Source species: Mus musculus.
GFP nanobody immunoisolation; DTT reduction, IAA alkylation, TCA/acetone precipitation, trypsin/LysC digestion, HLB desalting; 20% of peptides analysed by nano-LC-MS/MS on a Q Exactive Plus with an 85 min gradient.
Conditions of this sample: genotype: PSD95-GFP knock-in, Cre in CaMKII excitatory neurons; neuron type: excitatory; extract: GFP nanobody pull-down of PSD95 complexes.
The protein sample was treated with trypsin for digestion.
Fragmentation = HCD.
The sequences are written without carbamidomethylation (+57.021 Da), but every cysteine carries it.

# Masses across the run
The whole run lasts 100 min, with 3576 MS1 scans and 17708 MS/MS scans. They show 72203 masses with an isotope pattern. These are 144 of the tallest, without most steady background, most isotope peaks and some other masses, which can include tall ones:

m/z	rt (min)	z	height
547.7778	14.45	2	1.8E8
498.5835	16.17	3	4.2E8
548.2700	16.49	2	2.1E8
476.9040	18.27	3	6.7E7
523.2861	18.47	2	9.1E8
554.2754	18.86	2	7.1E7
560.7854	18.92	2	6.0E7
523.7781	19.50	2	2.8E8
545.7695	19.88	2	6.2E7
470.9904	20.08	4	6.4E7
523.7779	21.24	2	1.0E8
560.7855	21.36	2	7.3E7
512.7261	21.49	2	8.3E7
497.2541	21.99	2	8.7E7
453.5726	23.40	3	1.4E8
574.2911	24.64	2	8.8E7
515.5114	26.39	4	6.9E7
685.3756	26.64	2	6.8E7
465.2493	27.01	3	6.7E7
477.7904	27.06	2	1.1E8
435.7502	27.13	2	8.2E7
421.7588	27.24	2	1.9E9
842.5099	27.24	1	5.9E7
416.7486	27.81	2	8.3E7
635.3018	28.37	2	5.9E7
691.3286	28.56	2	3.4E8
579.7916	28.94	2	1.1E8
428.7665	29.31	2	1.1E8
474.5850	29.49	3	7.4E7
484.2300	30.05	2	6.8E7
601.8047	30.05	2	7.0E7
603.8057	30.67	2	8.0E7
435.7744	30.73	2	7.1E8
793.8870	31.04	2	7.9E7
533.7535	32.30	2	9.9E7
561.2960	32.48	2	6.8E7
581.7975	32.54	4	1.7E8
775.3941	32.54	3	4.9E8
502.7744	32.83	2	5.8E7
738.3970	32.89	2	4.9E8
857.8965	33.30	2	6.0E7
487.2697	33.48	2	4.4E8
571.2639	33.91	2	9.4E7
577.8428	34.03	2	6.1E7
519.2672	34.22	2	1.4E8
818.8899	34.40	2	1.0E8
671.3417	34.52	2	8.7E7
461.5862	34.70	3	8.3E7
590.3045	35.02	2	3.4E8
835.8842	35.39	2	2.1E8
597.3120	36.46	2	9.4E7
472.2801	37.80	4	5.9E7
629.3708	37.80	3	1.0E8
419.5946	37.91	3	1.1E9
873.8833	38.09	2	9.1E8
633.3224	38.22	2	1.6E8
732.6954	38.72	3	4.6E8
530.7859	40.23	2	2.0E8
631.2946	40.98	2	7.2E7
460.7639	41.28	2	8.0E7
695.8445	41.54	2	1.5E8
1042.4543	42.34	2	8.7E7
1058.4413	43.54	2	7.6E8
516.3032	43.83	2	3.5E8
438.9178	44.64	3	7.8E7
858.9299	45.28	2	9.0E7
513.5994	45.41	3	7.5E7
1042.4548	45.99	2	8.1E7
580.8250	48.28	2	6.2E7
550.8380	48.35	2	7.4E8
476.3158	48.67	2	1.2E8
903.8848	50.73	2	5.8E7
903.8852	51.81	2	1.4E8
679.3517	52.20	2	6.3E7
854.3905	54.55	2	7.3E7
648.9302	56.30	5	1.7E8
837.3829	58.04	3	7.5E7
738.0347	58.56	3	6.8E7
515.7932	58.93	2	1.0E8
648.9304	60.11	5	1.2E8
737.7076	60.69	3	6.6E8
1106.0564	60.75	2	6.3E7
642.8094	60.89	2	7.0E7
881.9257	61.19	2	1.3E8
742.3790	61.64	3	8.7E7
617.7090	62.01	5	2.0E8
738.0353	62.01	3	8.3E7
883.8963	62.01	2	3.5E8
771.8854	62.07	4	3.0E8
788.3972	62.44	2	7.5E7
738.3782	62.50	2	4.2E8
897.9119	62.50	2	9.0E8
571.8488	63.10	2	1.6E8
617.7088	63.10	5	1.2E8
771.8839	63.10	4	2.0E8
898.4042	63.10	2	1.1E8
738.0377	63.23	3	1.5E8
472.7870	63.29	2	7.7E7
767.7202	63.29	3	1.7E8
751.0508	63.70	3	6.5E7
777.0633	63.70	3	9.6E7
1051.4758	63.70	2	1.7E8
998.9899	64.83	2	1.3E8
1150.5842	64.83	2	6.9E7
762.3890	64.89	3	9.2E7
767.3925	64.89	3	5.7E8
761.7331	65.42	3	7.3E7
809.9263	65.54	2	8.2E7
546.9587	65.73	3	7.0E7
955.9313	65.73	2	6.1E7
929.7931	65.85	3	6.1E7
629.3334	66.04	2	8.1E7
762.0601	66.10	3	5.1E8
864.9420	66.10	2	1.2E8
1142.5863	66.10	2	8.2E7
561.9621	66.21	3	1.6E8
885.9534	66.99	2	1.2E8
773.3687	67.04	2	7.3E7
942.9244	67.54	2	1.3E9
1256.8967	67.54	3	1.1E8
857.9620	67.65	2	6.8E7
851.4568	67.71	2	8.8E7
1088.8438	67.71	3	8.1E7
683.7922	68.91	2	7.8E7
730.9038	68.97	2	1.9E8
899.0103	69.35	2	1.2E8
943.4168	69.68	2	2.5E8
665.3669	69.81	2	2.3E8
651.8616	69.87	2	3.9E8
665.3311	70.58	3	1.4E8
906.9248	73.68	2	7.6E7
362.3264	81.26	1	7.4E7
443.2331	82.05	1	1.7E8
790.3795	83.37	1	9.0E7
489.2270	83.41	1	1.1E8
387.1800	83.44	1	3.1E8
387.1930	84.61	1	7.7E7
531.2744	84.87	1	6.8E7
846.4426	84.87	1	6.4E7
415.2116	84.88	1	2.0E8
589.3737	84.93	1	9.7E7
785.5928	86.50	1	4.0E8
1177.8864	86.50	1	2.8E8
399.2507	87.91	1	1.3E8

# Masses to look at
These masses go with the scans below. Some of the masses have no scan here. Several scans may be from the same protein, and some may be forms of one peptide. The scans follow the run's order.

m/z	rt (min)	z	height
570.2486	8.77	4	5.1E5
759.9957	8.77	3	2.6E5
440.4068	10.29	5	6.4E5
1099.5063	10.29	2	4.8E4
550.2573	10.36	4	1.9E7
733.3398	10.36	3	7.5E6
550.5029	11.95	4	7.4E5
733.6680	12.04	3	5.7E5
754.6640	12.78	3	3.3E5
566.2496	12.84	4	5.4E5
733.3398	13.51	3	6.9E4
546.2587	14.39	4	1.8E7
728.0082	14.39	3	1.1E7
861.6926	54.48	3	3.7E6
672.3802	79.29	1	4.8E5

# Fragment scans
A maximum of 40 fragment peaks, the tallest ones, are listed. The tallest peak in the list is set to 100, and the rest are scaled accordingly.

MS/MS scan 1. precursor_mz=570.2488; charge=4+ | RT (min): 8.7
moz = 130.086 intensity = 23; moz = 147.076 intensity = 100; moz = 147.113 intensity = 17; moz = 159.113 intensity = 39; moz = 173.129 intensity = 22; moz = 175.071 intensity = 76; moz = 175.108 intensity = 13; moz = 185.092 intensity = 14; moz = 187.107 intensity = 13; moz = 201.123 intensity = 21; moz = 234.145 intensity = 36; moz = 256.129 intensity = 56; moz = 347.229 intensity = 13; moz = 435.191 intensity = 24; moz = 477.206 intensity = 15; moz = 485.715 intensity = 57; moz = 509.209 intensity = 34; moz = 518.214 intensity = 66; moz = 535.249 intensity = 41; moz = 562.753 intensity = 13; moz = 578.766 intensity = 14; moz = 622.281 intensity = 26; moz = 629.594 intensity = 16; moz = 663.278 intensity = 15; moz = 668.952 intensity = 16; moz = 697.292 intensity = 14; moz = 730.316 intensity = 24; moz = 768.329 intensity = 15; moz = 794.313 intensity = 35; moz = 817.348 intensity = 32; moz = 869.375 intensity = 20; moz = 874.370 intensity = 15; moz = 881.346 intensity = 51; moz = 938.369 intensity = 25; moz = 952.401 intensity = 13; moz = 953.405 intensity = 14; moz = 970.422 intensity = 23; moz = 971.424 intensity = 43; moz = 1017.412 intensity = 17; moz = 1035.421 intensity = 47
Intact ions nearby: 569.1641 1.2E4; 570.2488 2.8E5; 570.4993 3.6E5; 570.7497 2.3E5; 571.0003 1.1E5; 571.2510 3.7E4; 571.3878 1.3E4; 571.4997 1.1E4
Marked peaks: 147.08 (a(2)), 175.07 (b(2)), 518.21 (y(9) 2+), 256.13 (b(3)-H2O), 881.35 (y(7)), 1035.42 (y(9)), 971.42 (y(9)-CH4SO), 159.11 (SV-CO internal), 234.15 (y(2)), 794.31 (y(6)), 509.21 (y(9)-H2O 2+), 817.35 (y(7)-CH4SO), 622.28 (b(12) 2+), 938.37 (y(8)), 730.32 (y(6)-CH4SO), 130.09 (y(1)-NH3), 173.13 (VT-CO internal), 201.12 (VT internal), 1017.41 (y(9)-H2O), 147.11 (y(1)), 668.95 (y(18) 3+), 874.37 (y(8)-CH4SO), 187.11 (SV internal), 347.23 (y(3)), 952.40 (y(17) 2+)
Shortlist:
  SSVTTAGHHHNNPGSGY[Phospho]M[Oxidation]LSK - 99%

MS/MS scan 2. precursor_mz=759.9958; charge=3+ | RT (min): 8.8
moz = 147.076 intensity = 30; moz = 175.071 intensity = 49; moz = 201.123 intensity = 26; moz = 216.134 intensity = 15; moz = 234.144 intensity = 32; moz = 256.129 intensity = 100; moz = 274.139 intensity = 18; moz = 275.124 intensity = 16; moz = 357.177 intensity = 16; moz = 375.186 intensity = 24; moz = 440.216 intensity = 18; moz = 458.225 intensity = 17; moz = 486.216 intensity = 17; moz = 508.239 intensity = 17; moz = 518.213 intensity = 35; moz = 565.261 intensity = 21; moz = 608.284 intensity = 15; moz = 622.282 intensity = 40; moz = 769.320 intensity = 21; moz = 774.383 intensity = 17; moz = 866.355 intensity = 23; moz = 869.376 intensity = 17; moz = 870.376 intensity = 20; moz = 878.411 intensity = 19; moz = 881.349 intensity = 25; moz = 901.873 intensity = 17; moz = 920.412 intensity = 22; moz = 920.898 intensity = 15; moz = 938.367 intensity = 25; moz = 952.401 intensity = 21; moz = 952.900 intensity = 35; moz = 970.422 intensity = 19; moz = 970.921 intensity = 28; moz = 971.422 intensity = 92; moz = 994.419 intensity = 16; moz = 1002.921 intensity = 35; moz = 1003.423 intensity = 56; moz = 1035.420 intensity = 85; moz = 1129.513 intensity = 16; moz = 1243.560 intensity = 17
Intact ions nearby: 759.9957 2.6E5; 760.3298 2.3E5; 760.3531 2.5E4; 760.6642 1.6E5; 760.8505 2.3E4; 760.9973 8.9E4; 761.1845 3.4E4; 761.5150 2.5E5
The same neutral mass as scan 1, at another charge and at about the same time. The peaks in common include that scan's b(2), b(12) 2+, y(2), y(7), y(8), y(9), y(9) 2+ and y(17) 2+.
Marked peaks: 256.13 (b(3)-H2O), 971.42 (y(9)-CH4SO), 1035.42 (y(9)), 1003.42 (y(18) 2+ 13C), 175.07 (b(2)), 622.28 (b(12) 2+), 952.90 (y(17) 2+ 13C), 1002.92 (y(18) 2+), 518.21 (y(9) 2+), 234.14 (y(2)), 147.08 (a(2)), 970.92 (y(18)-CH4SO 2+), 201.12 (VT internal), 881.35 (y(7)), 938.37 (y(8)), 375.19 (b(4)), 866.36 (y(15) 2+), 565.26 (b(11) 2+), 769.32 (y(13) 2+), 952.40 (y(17) 2+), 878.41 (b(9)), 274.14 (b(3)), 458.23 (b(5)-H2O), 1243.56 (b(12)), 901.87 (y(16) 2+), 486.22 (y(9)-CH4SO 2+), 508.24 (b(10) 2+), 1129.51 (b(11)), 275.12 (HH internal), 357.18 (b(4)-H2O), 216.13 (y(2)-H2O)
Shortlist:
  SSVTTAGHHHNNPGSGY[Phospho]M[Oxidation]LSK - 98%

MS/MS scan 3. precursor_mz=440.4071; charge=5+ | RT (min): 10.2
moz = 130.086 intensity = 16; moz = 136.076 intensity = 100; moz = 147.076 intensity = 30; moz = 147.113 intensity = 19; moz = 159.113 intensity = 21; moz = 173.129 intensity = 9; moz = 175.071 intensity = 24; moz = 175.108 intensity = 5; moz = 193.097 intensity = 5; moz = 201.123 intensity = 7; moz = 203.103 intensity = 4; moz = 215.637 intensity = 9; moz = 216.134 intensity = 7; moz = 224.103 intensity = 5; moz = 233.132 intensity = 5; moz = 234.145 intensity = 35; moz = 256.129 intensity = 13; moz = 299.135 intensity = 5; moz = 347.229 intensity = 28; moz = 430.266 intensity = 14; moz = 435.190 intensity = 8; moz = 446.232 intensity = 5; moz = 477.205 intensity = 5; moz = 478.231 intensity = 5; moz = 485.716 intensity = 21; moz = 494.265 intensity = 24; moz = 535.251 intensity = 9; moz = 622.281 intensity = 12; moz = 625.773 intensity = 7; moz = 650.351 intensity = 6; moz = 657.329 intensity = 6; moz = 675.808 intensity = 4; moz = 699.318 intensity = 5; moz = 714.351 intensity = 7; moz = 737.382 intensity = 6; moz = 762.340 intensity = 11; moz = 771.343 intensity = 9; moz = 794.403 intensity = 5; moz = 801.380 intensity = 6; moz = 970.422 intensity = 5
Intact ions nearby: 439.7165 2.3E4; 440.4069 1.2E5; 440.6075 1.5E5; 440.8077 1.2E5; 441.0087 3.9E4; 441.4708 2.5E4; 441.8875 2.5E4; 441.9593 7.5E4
Relative to scan 2, this peptide measures about 79.97 Da lighter. Recurring here: that scan's b(2), b(12) 2+ and y(2). Moved by the same mass, divided by the ion's charge: that scan's y(7) to 801.38, y(9) 2+ to 478.23.
Marked peaks: 136.08 (Imm-Y), 234.15 (y(2)), 147.08 (a(2)), 347.23 (y(3)), 175.07 (b(2)), 494.27 (y(4)), 147.11 (y(1)), 130.09 (y(1)-NH3), 430.27 (y(4)-CH4SO), 256.13 (b(3)-H2O), 622.28 (b(12) 2+), 762.34 (b(16)-H2O 2+), 771.34 (b(16) 2+), 173.13 (VT-CO internal), 535.25 (y(10) 2+), 714.35 (y(6)), 216.13 (y(2)-H2O), 201.12 (VT internal), 801.38 (y(7)), 657.33 (y(5)), 650.35 (y(6)-CH4SO), 737.38 (y(7)-CH4SO), 794.40 (y(8)-CH4SO), 175.11 (TT-CO internal), 299.14 (PGSG internal), 478.23 (y(9) 2+), 699.32 (b(14) 2+), 446.23 (y(9)-CH4SO 2+), 203.10 (TT internal)
Shortlist:
  SSVTTAGHHHNNPGSGYM[Oxidation]LSK - 99%

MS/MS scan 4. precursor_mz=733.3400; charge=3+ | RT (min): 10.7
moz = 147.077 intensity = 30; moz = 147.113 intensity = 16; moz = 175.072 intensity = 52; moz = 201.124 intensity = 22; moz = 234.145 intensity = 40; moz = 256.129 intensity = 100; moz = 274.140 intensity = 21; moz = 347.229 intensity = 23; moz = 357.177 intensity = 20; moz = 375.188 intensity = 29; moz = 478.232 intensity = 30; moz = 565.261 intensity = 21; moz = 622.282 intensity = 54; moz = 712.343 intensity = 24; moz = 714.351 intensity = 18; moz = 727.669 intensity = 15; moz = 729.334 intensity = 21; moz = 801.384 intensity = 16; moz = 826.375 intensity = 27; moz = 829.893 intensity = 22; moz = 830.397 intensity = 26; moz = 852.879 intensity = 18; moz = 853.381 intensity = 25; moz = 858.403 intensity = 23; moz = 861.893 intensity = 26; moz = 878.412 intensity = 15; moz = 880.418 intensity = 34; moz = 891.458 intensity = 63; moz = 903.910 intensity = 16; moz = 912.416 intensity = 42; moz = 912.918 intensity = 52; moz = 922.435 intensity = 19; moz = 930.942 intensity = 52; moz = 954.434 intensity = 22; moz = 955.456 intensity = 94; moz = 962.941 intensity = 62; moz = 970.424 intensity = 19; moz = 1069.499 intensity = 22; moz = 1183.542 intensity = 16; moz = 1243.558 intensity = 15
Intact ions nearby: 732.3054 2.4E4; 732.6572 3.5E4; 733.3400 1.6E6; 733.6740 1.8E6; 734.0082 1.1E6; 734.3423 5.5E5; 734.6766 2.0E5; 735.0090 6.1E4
Same neutral mass as scan 3, at another charge. Recurring here: scan 3's b(2), b(12) 2+, y(1), y(2), y(3), y(6), y(7) and y(9) 2+.
Marked peaks: 256.13 (b(3)-H2O), 955.46 (y(9)), 891.46 (y(9)-CH4SO), 962.94 (y(18) 2+), 622.28 (b(12) 2+), 912.92 (y(17) 2+ 13C), 175.07 (b(2)), 930.94 (y(18)-CH4SO 2+), 912.42 (y(17) 2+), 234.15 (y(2)), 880.42 (y(17)-CH4SO 2+), 147.08 (a(2)), 478.23 (y(9) 2+), 375.19 (b(4)), 826.38 (y(15) 2+), 830.40 (y(16)-CH4SO 2+ 13C), 861.89 (y(16) 2+), 853.38 (y(16)-NH3 2+), 858.40 (y(8)), 347.23 (y(3)), 201.12 (VT internal), 954.43 (y(18)-NH3 2+), 1069.50 (y(10)), 829.89 (y(16)-CH4SO 2+), 729.33 (y(13) 2+), 274.14 (b(3)), 565.26 (b(11) 2+), 357.18 (b(4)-H2O), 852.88 (b(17) 2+), 714.35 (y(6)), 801.38 (y(7)), 903.91 (y(17)-NH3 2+), 1183.54 (y(11)), 147.11 (y(1)), 878.41 (b(9)), 727.67 (p-NH3 3+), 1243.56 (b(12))
Shortlist:
  SSVTTAGHHHNNPGSGYM[Oxidation]LSK - 99%

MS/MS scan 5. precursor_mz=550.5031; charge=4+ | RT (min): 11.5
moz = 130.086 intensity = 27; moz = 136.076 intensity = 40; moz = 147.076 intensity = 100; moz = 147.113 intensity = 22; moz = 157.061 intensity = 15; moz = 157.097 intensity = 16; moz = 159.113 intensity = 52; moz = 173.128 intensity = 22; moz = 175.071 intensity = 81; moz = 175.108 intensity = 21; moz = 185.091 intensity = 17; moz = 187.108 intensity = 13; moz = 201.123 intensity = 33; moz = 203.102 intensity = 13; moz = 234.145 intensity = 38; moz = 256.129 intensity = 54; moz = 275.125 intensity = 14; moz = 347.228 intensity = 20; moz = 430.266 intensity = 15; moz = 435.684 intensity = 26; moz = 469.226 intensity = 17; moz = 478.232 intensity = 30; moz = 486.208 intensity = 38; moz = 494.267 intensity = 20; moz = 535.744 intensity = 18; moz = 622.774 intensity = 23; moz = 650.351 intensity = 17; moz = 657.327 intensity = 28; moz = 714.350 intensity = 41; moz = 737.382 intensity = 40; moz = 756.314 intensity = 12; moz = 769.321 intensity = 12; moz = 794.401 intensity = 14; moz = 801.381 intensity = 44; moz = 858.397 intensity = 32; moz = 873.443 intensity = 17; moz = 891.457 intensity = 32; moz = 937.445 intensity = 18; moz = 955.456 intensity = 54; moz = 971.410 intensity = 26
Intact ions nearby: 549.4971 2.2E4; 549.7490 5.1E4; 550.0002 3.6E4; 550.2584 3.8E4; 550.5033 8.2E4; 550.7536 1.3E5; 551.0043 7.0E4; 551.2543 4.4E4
Relative to scan 3, this peptide measures about 0.98 Da heavier. The peaks in common include scan 3's y(1), y(2), y(3), y(4), y(5), y(6), y(7) and y(9) 2+. Moved by the same mass, divided by the ion's charge: scan 3's b(12) 2+ to 622.77, y(10) 2+ to 535.74.
Marked peaks: 147.08 (a(2)), 175.07 (b(2)), 955.46 (y(9)), 256.13 (b(3)-H2O), 159.11 (SV-CO internal), 801.38 (y(7)), 714.35 (y(6)), 136.08 (Imm-Y), 737.38 (y(7)-CH4SO), 234.15 (y(2)), 201.12 (VT internal), 891.46 (y(9)-CH4SO), 858.40 (y(8)), 478.23 (y(9) 2+), 657.33 (y(5)), 130.09 (y(1)-NH3), 622.77 (b(12) 2+), 147.11 (y(1)), 173.13 (VT-CO internal), 175.11 (TT-CO internal), 494.27 (y(4)), 347.23 (y(3)), 937.45 (y(9)-H2O), 535.74 (y(10) 2+), 469.23 (y(9)-H2O 2+), 650.35 (y(6)-CH4SO), 185.09 (TT-H2O internal), 430.27 (y(4)-CH4SO), 157.06 (b(2)-H2O), 794.40 (y(8)-CH4SO), 275.13 (HH internal), 203.10 (TT internal), 187.11 (SV internal)
Shortlist:
  SSVTTAGHHHNN[Deamidated]PGSGYM[Oxidation]LSK - 70%
  SSVTTAGHHHN[Deamidated]NPGSGYM[Oxidation]LSK - 25%
The site of the modification is ambiguous.

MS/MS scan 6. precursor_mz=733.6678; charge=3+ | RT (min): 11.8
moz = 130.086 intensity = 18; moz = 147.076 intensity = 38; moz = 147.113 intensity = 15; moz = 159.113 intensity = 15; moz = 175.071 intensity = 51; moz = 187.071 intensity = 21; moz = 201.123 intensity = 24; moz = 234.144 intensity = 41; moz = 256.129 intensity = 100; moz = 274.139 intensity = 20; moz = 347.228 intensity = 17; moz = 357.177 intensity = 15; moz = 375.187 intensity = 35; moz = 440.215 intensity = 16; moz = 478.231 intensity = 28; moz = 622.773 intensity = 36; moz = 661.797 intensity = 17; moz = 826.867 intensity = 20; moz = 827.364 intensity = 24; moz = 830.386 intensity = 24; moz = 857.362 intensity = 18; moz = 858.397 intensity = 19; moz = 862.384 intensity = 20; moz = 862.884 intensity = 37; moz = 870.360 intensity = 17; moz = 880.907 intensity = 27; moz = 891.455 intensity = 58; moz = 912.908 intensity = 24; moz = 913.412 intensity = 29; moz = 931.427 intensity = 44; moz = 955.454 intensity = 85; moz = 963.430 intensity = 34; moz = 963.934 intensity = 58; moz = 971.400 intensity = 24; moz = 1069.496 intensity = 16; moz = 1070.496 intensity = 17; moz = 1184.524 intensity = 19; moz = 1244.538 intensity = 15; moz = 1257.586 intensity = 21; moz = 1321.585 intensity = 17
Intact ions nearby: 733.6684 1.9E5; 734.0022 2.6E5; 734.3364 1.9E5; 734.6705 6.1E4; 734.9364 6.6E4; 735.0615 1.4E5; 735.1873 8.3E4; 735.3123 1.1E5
Relative to scan 3, this peptide measures about 0.98 Da heavier. Shared peaks include scan 3's b(2), y(1), y(2), y(3) and y(9) 2+. Moved by the same mass, divided by the ion's charge: that scan's b(12) 2+ to 622.77.
Marked peaks: 256.13 (b(3)-H2O), 955.45 (y(9)), 891.46 (y(9)-CH4SO), 963.93 (y(18) 2+ 13C), 175.07 (b(2)), 931.43 (y(18)-CH4SO 2+), 234.14 (y(2)), 147.08 (a(2)), 862.88 (y(16) 2+ 13C), 622.77 (b(12) 2+), 375.19 (b(4)), 963.43 (y(18) 2+), 913.41 (y(17) 2+ 13C), 478.23 (y(9) 2+), 880.91 (y(17)-CH4SO 2+), 201.12 (VT internal), 912.91 (y(17) 2+), 830.39 (y(16)-CH4SO 2+), 827.36 (y(15) 2+ 13C), 1257.59 (y(12)-CH4SO), 826.87 (y(15) 2+), 862.38 (y(16) 2+), 274.14 (b(3)), 1184.52 (y(11)), 858.40 (y(8)), 130.09 (y(1)-NH3), 347.23 (y(3)), 1321.59 (y(12)), 1070.50 (y(10) 13C), 1069.50 (y(10)), 1244.54 (b(12)), 147.11 (y(1)), 357.18 (b(4)-H2O)
Shortlist:
  SSVTTAGHHHN[Deamidated]NPGSGYM[Oxidation]LSK - 65%
  SSVTTAGHHHNN[Deamidated]PGSGYM[Oxidation]LSK - 25%
  SSVTTAGHHHN[Deamidated]NP[Oxidation]GSGYMLSK - 5%
The site of the modification is ambiguous.

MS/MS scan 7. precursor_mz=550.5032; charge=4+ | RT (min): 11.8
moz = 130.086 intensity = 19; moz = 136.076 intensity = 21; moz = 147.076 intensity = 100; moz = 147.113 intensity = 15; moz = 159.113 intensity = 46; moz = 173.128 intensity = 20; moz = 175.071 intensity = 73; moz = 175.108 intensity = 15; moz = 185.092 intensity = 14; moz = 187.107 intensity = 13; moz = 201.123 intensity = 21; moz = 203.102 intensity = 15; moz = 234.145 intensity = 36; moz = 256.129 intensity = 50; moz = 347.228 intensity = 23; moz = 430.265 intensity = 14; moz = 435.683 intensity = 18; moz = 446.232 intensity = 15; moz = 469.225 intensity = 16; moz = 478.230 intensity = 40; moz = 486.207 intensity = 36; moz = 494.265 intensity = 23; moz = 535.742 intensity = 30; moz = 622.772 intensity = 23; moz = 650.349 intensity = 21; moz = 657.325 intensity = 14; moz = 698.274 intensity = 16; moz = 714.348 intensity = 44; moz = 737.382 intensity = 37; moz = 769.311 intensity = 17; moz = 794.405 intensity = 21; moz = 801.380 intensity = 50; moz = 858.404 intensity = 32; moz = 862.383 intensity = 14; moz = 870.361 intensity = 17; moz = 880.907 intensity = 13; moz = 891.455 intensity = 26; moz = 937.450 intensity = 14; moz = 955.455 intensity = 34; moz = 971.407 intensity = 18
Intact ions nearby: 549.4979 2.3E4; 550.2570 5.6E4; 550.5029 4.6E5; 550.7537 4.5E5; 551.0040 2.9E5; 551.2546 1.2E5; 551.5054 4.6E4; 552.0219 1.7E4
Relative to scan 3, this peptide measures about 0.98 Da heavier. Recurring here: that scan's y(1), y(2), y(3), y(4), y(5), y(6), y(7) and y(9) 2+. Moved by the same mass, divided by the ion's charge: that scan's b(12) 2+ to 622.77, y(10) 2+ to 535.74.
Marked peaks: 147.08 (a(2)), 175.07 (b(2)), 801.38 (y(7)), 256.13 (b(3)-H2O), 159.11 (SV-CO internal), 714.35 (y(6)), 478.23 (y(9) 2+), 737.38 (y(7)-CH4SO), 234.15 (y(2)), 955.46 (y(9)), 858.40 (y(8)), 535.74 (y(10) 2+), 891.46 (y(9)-CH4SO), 494.27 (y(4)), 622.77 (b(12) 2+), 347.23 (y(3)), 201.12 (VT internal), 650.35 (y(6)-CH4SO), 136.08 (Imm-Y), 794.41 (y(8)-CH4SO), 173.13 (VT-CO internal), 130.09 (y(1)-NH3), 469.23 (y(9)-H2O 2+), 175.11 (TT-CO internal), 446.23 (y(9)-CH4SO 2+), 203.10 (TT internal), 147.11 (y(1)), 937.45 (y(9)-H2O), 657.33 (y(5)), 862.38 (y(16) 2+), 430.27 (y(4)-CH4SO), 185.09 (TT-H2O internal), 187.11 (SV internal)
Shortlist:
  SSVTTAGHHHNN[Deamidated]PGSGYM[Oxidation]LSK - 60%
  SSVTTAGHHHN[Deamidated]NPGSGYM[Oxidation]LSK - 35%
The site of the modification is ambiguous.

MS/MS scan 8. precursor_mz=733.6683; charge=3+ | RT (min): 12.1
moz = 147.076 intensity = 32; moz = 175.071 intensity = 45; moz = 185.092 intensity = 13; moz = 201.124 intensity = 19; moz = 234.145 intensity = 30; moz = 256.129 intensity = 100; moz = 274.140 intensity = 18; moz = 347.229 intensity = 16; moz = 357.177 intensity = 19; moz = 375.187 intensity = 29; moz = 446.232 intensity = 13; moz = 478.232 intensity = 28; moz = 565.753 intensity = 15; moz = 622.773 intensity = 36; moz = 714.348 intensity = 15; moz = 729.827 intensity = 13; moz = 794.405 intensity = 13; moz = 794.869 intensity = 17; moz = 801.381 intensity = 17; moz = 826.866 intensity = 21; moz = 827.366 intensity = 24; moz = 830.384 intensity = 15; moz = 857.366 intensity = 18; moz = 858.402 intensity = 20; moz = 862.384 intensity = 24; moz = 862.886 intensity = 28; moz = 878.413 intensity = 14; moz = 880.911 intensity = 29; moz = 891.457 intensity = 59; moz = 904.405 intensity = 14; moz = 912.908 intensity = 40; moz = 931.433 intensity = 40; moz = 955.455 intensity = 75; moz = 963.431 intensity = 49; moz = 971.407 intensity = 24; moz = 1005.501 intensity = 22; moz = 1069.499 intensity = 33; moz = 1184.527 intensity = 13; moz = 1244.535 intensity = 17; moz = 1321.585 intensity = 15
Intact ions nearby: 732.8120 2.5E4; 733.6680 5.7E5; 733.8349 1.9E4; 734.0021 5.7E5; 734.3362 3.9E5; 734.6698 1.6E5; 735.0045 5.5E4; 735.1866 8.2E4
Relative to scan 3, the neutral mass is about 0.98 Da heavier. Recurring here: that scan's b(2), y(2), y(3), y(6), y(7) and y(9) 2+. Shifted by that mass, divided by the ion's charge: that scan's b(12) 2+ to 622.77.
Marked peaks: 256.13 (b(3)-H2O), 955.46 (y(9)), 891.46 (y(9)-CH4SO), 963.43 (y(18) 2+), 175.07 (b(2)), 931.43 (y(18)-CH4SO 2+), 912.91 (y(17) 2+), 622.77 (b(12) 2+), 1069.50 (y(10)), 147.08 (a(2)), 234.15 (y(2)), 375.19 (b(4)), 880.91 (y(17)-CH4SO 2+), 478.23 (y(9) 2+), 862.89 (y(16) 2+ 13C), 827.37 (y(15) 2+ 13C), 862.38 (y(16) 2+), 1005.50 (y(10)-CH4SO), 826.87 (y(15) 2+), 858.40 (y(8)), 201.12 (VT internal), 357.18 (b(4)-H2O), 274.14 (b(3)), 794.87 (y(15)-CH4SO 2+), 801.38 (y(7)), 1244.54 (b(12)), 347.23 (y(3)), 830.38 (y(16)-CH4SO 2+), 565.75 (b(11) 2+), 714.35 (y(6)), 1321.59 (y(12)), 878.41 (b(9)), 729.83 (y(13) 2+), 1184.53 (y(11)), 446.23 (y(9)-CH4SO 2+), 794.41 (y(8)-CH4SO)
Shortlist:
  SSVTTAGHHHN[Deamidated]NPGSGYM[Oxidation]LSK - 95%

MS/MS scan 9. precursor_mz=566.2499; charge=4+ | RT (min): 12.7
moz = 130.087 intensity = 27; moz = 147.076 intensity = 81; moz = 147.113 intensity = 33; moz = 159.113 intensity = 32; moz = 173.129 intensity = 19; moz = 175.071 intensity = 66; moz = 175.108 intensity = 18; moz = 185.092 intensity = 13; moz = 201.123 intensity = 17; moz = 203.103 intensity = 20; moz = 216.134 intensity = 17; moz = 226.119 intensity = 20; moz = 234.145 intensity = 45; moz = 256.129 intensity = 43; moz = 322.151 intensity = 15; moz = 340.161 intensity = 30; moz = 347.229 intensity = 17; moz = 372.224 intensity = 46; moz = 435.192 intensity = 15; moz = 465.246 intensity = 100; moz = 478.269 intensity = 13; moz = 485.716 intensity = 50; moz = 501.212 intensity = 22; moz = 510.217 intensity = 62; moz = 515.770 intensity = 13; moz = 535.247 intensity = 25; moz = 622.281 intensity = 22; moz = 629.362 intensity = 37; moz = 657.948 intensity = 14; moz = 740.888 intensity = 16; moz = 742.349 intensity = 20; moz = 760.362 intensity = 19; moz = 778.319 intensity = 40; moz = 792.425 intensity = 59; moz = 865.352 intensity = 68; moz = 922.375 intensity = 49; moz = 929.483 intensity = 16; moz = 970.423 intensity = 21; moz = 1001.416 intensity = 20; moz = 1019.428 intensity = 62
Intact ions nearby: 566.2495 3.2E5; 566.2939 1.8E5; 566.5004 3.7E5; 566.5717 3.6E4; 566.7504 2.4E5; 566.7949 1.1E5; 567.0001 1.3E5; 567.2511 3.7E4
Against scan 2, this peptide measures about 16.00 Da lighter. Recurring here: scan 2's b(2), b(12) 2+ and y(2). Moved by the same mass, divided by the ion's charge: that scan's y(7) to 865.35, y(8) to 922.38, y(9) to 1019.43, y(9) 2+ to 510.22.
Marked peaks: 147.08 (a(2)), 865.35 (y(7)), 175.07 (b(2)), 510.22 (y(9) 2+), 1019.43 (y(9)), 922.38 (y(8)), 234.15 (y(2)), 256.13 (b(3)-H2O), 778.32 (y(6)), 147.11 (y(1)), 130.09 (y(1)-NH3), 622.28 (b(12) 2+), 501.21 (y(9)-H2O 2+), 203.10 (TT internal), 1001.42 (y(9)-H2O), 173.13 (VT-CO internal), 175.11 (TT-CO internal), 347.23 (y(3)), 201.12 (VT internal), 216.13 (y(2)-H2O), 185.09 (TT-H2O internal), 478.27 (y(4))
Shortlist:
  SSVTTAGHHHNNPGSGY[Phospho]MLSK - 90%

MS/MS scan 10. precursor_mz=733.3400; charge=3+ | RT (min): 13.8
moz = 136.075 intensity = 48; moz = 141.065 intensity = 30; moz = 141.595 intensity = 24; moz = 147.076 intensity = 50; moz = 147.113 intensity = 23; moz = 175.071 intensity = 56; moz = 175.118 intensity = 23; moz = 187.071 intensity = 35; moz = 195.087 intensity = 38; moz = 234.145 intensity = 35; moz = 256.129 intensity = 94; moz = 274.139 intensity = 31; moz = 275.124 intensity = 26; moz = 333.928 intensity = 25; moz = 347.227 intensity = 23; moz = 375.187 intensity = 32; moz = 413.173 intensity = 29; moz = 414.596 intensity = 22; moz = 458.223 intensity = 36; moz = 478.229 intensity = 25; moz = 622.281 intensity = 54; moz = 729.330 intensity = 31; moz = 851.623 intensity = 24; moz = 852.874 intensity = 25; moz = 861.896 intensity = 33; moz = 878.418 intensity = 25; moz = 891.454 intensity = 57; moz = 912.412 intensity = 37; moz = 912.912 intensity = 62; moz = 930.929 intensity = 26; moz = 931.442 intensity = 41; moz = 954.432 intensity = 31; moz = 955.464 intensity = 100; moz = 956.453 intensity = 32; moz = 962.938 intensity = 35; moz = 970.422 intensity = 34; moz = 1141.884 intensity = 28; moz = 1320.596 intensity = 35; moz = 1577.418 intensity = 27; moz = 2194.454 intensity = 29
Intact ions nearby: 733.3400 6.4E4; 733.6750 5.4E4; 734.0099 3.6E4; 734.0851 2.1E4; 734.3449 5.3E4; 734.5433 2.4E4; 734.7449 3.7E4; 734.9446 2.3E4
Same precursor as scan 4, but 3 min later. Shared peaks include scan 4's y(2), y(3), y(9), y(9) 2+, y(13) 2+, y(16) 2+, y(17) 2+ and y(18) 2+.
Marked peaks: 955.46 (y(9)), 256.13 (b(3)-H2O), 912.91 (y(17) 2+ 13C), 891.45 (y(9)-CH4SO), 175.07 (b(2)), 622.28 (b(12) 2+), 147.08 (a(2)), 136.08 (Imm-Y), 195.09 (GH internal), 912.41 (y(17) 2+), 458.22 (b(5)-H2O), 234.15 (y(2)), 962.94 (y(18) 2+), 1320.60 (y(12)), 861.90 (y(16) 2+), 375.19 (b(4)), 954.43 (y(18)-NH3 2+), 274.14 (b(3)), 729.33 (y(13) 2+), 275.12 (HH internal), 852.87 (b(17) 2+), 878.42 (b(9)), 478.23 (y(9) 2+), 347.23 (y(3)), 147.11 (y(1))
Shortlist:
  SSVTTAGHHHNNPGSGYM[Oxidation]LSK - 99%

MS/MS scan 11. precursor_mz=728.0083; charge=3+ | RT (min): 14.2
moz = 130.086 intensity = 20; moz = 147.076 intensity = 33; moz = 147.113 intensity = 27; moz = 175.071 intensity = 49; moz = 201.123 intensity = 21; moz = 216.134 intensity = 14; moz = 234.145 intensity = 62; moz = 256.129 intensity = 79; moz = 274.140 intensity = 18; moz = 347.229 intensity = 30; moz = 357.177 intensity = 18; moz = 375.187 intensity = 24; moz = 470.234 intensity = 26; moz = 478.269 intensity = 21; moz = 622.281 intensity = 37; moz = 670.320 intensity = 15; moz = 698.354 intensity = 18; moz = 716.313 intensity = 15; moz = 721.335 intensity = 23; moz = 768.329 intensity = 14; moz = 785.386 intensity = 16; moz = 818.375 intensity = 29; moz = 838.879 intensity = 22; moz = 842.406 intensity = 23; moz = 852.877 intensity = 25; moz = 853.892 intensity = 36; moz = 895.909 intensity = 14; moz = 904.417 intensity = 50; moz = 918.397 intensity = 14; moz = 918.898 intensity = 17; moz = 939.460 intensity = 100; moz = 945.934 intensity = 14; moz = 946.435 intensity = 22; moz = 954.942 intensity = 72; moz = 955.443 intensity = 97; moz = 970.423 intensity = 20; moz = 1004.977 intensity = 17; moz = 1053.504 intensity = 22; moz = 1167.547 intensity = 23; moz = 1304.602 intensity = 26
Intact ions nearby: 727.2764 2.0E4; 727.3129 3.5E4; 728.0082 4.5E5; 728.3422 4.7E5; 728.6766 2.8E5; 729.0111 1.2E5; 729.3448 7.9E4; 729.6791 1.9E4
Compared with scan 4, the neutral mass is about 16.00 Da lighter. The peaks in common include that scan's b(2), b(3), b(4), b(12) 2+, b(17) 2+, y(1), y(2) and y(3). Moved by the same mass, divided by the ion's charge: scan 4's y(6) to 698.35, y(7) to 785.39, y(8) to 842.41, y(9) to 939.46, y(9) 2+ to 470.23.
Marked peaks: 939.46 (y(9)), 955.44 (y(18) 2+ 13C), 256.13 (b(3)-H2O), 954.94 (y(18) 2+), 234.15 (y(2)), 904.42 (y(17) 2+), 175.07 (b(2)), 622.28 (b(12) 2+), 853.89 (y(16) 2+), 147.08 (a(2)), 347.23 (y(3)), 818.38 (y(15) 2+), 147.11 (y(1)), 470.23 (y(9) 2+), 1304.60 (y(12)), 852.88 (b(17) 2+), 375.19 (b(4)), 1167.55 (y(11)), 721.34 (y(13) 2+), 842.41 (y(8)), 946.44 (y(18)-NH3 2+), 1053.50 (y(10)), 478.27 (y(4)), 201.12 (VT internal), 130.09 (y(1)-NH3), 357.18 (b(4)-H2O), 274.14 (b(3)), 698.35 (y(6)), 918.90 (b(18) 2+ 13C), 785.39 (y(7)), 945.93 (y(18)-H2O 2+), 895.91 (y(17)-NH3 2+), 216.13 (y(2)-H2O), 918.40 (b(18) 2+)
Shortlist:
  SSVTTAGHHHNNPGSGYMLSK - 99%

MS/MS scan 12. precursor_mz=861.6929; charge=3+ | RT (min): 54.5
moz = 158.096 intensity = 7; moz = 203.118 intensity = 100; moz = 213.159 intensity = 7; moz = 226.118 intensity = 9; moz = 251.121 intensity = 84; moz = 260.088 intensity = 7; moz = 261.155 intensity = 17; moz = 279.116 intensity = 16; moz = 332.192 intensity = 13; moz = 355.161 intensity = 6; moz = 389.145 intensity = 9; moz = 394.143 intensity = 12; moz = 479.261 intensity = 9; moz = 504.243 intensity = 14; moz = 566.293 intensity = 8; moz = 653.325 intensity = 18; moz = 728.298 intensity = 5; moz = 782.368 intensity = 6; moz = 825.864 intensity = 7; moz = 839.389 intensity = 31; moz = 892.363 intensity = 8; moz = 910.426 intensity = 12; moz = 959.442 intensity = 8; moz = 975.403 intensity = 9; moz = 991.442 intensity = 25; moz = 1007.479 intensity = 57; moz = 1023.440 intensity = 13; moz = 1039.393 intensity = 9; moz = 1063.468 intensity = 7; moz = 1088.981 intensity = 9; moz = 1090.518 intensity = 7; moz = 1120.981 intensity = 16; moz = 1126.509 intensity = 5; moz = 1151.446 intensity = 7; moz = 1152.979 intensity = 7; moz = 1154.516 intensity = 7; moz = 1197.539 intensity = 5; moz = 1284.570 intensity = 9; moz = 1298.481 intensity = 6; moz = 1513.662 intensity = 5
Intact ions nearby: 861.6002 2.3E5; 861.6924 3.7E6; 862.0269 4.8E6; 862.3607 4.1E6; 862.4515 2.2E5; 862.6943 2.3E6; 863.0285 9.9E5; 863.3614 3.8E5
Marked peaks: 251.12 (a(2)), 1007.48 (y(10)), 839.39 (y(8)), 991.44 (y(18)-CH4SO 2+), 653.33 (y(6)), 261.16 (y(2)), 279.12 (b(2)), 1120.98 (y(21)-CH4SO 2+), 504.24 (y(10) 2+), 332.19 (y(3)), 1023.44 (y(18) 2+), 910.43 (y(9)), 394.14 (b(3)), 479.26 (y(4)), 226.12 (PAG internal), 566.29 (y(5)), 1090.52 (y(11)-CH4SO), 1154.52 (y(11)), 260.09 (DGS internal), 1152.98 (y(21) 2+), 355.16 (PAGE internal), 782.37 (y(7)), 1513.66 (y(14)-CH4SO)
Shortlist:
  FMDGSPYAHM[Oxidation]FEM[Oxidation]PAGESSFANK - 99%

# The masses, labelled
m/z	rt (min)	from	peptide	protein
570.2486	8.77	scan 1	SSVTTAGHHHNNPGSGY[Phospho]M[Oxidation]LSK	Grin2b
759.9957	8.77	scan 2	SSVTTAGHHHNNPGSGY[Phospho]M[Oxidation]LSK	Grin2b
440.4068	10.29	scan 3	SSVTTAGHHHNNPGSGYM[Oxidation]LSK	Grin2b
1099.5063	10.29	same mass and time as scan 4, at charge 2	SSVTTAGHHHNNPGSGYM[Oxidation]LSK	Grin2b
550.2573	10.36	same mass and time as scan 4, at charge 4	SSVTTAGHHHNNPGSGYM[Oxidation]LSK	Grin2b
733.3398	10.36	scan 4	SSVTTAGHHHNNPGSGYM[Oxidation]LSK	Grin2b
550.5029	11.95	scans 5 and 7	SSVTTAGHHHNN[Deamidated]PGSGYM[Oxidation]LSK (site uncertain)	Grin2b
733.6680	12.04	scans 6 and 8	SSVTTAGHHHN[Deamidated]NPGSGYM[Oxidation]LSK	Grin2b
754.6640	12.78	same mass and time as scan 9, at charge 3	SSVTTAGHHHNNPGSGY[Phospho]MLSK	Grin2b
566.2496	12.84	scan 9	SSVTTAGHHHNNPGSGY[Phospho]MLSK	Grin2b
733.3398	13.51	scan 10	SSVTTAGHHHNNPGSGYM[Oxidation]LSK	Grin2b
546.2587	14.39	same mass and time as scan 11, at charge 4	SSVTTAGHHHNNPGSGYMLSK	Grin2b
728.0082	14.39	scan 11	SSVTTAGHHHNNPGSGYMLSK	Grin2b
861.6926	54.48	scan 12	FMDGSPYAHM[Oxidation]FEM[Oxidation]PAGESSFANK	Grin2b
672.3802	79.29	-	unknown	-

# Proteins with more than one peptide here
- Scans 1, 2, 3, 4, 5, 6, 7, 8, 9, 10, 11 and 12: 2 peptides of Glutamate receptor ionotropic, NMDA 2B (Grin2b, Q01097). These scans cover residues 1330-1373 of its 1482 residues.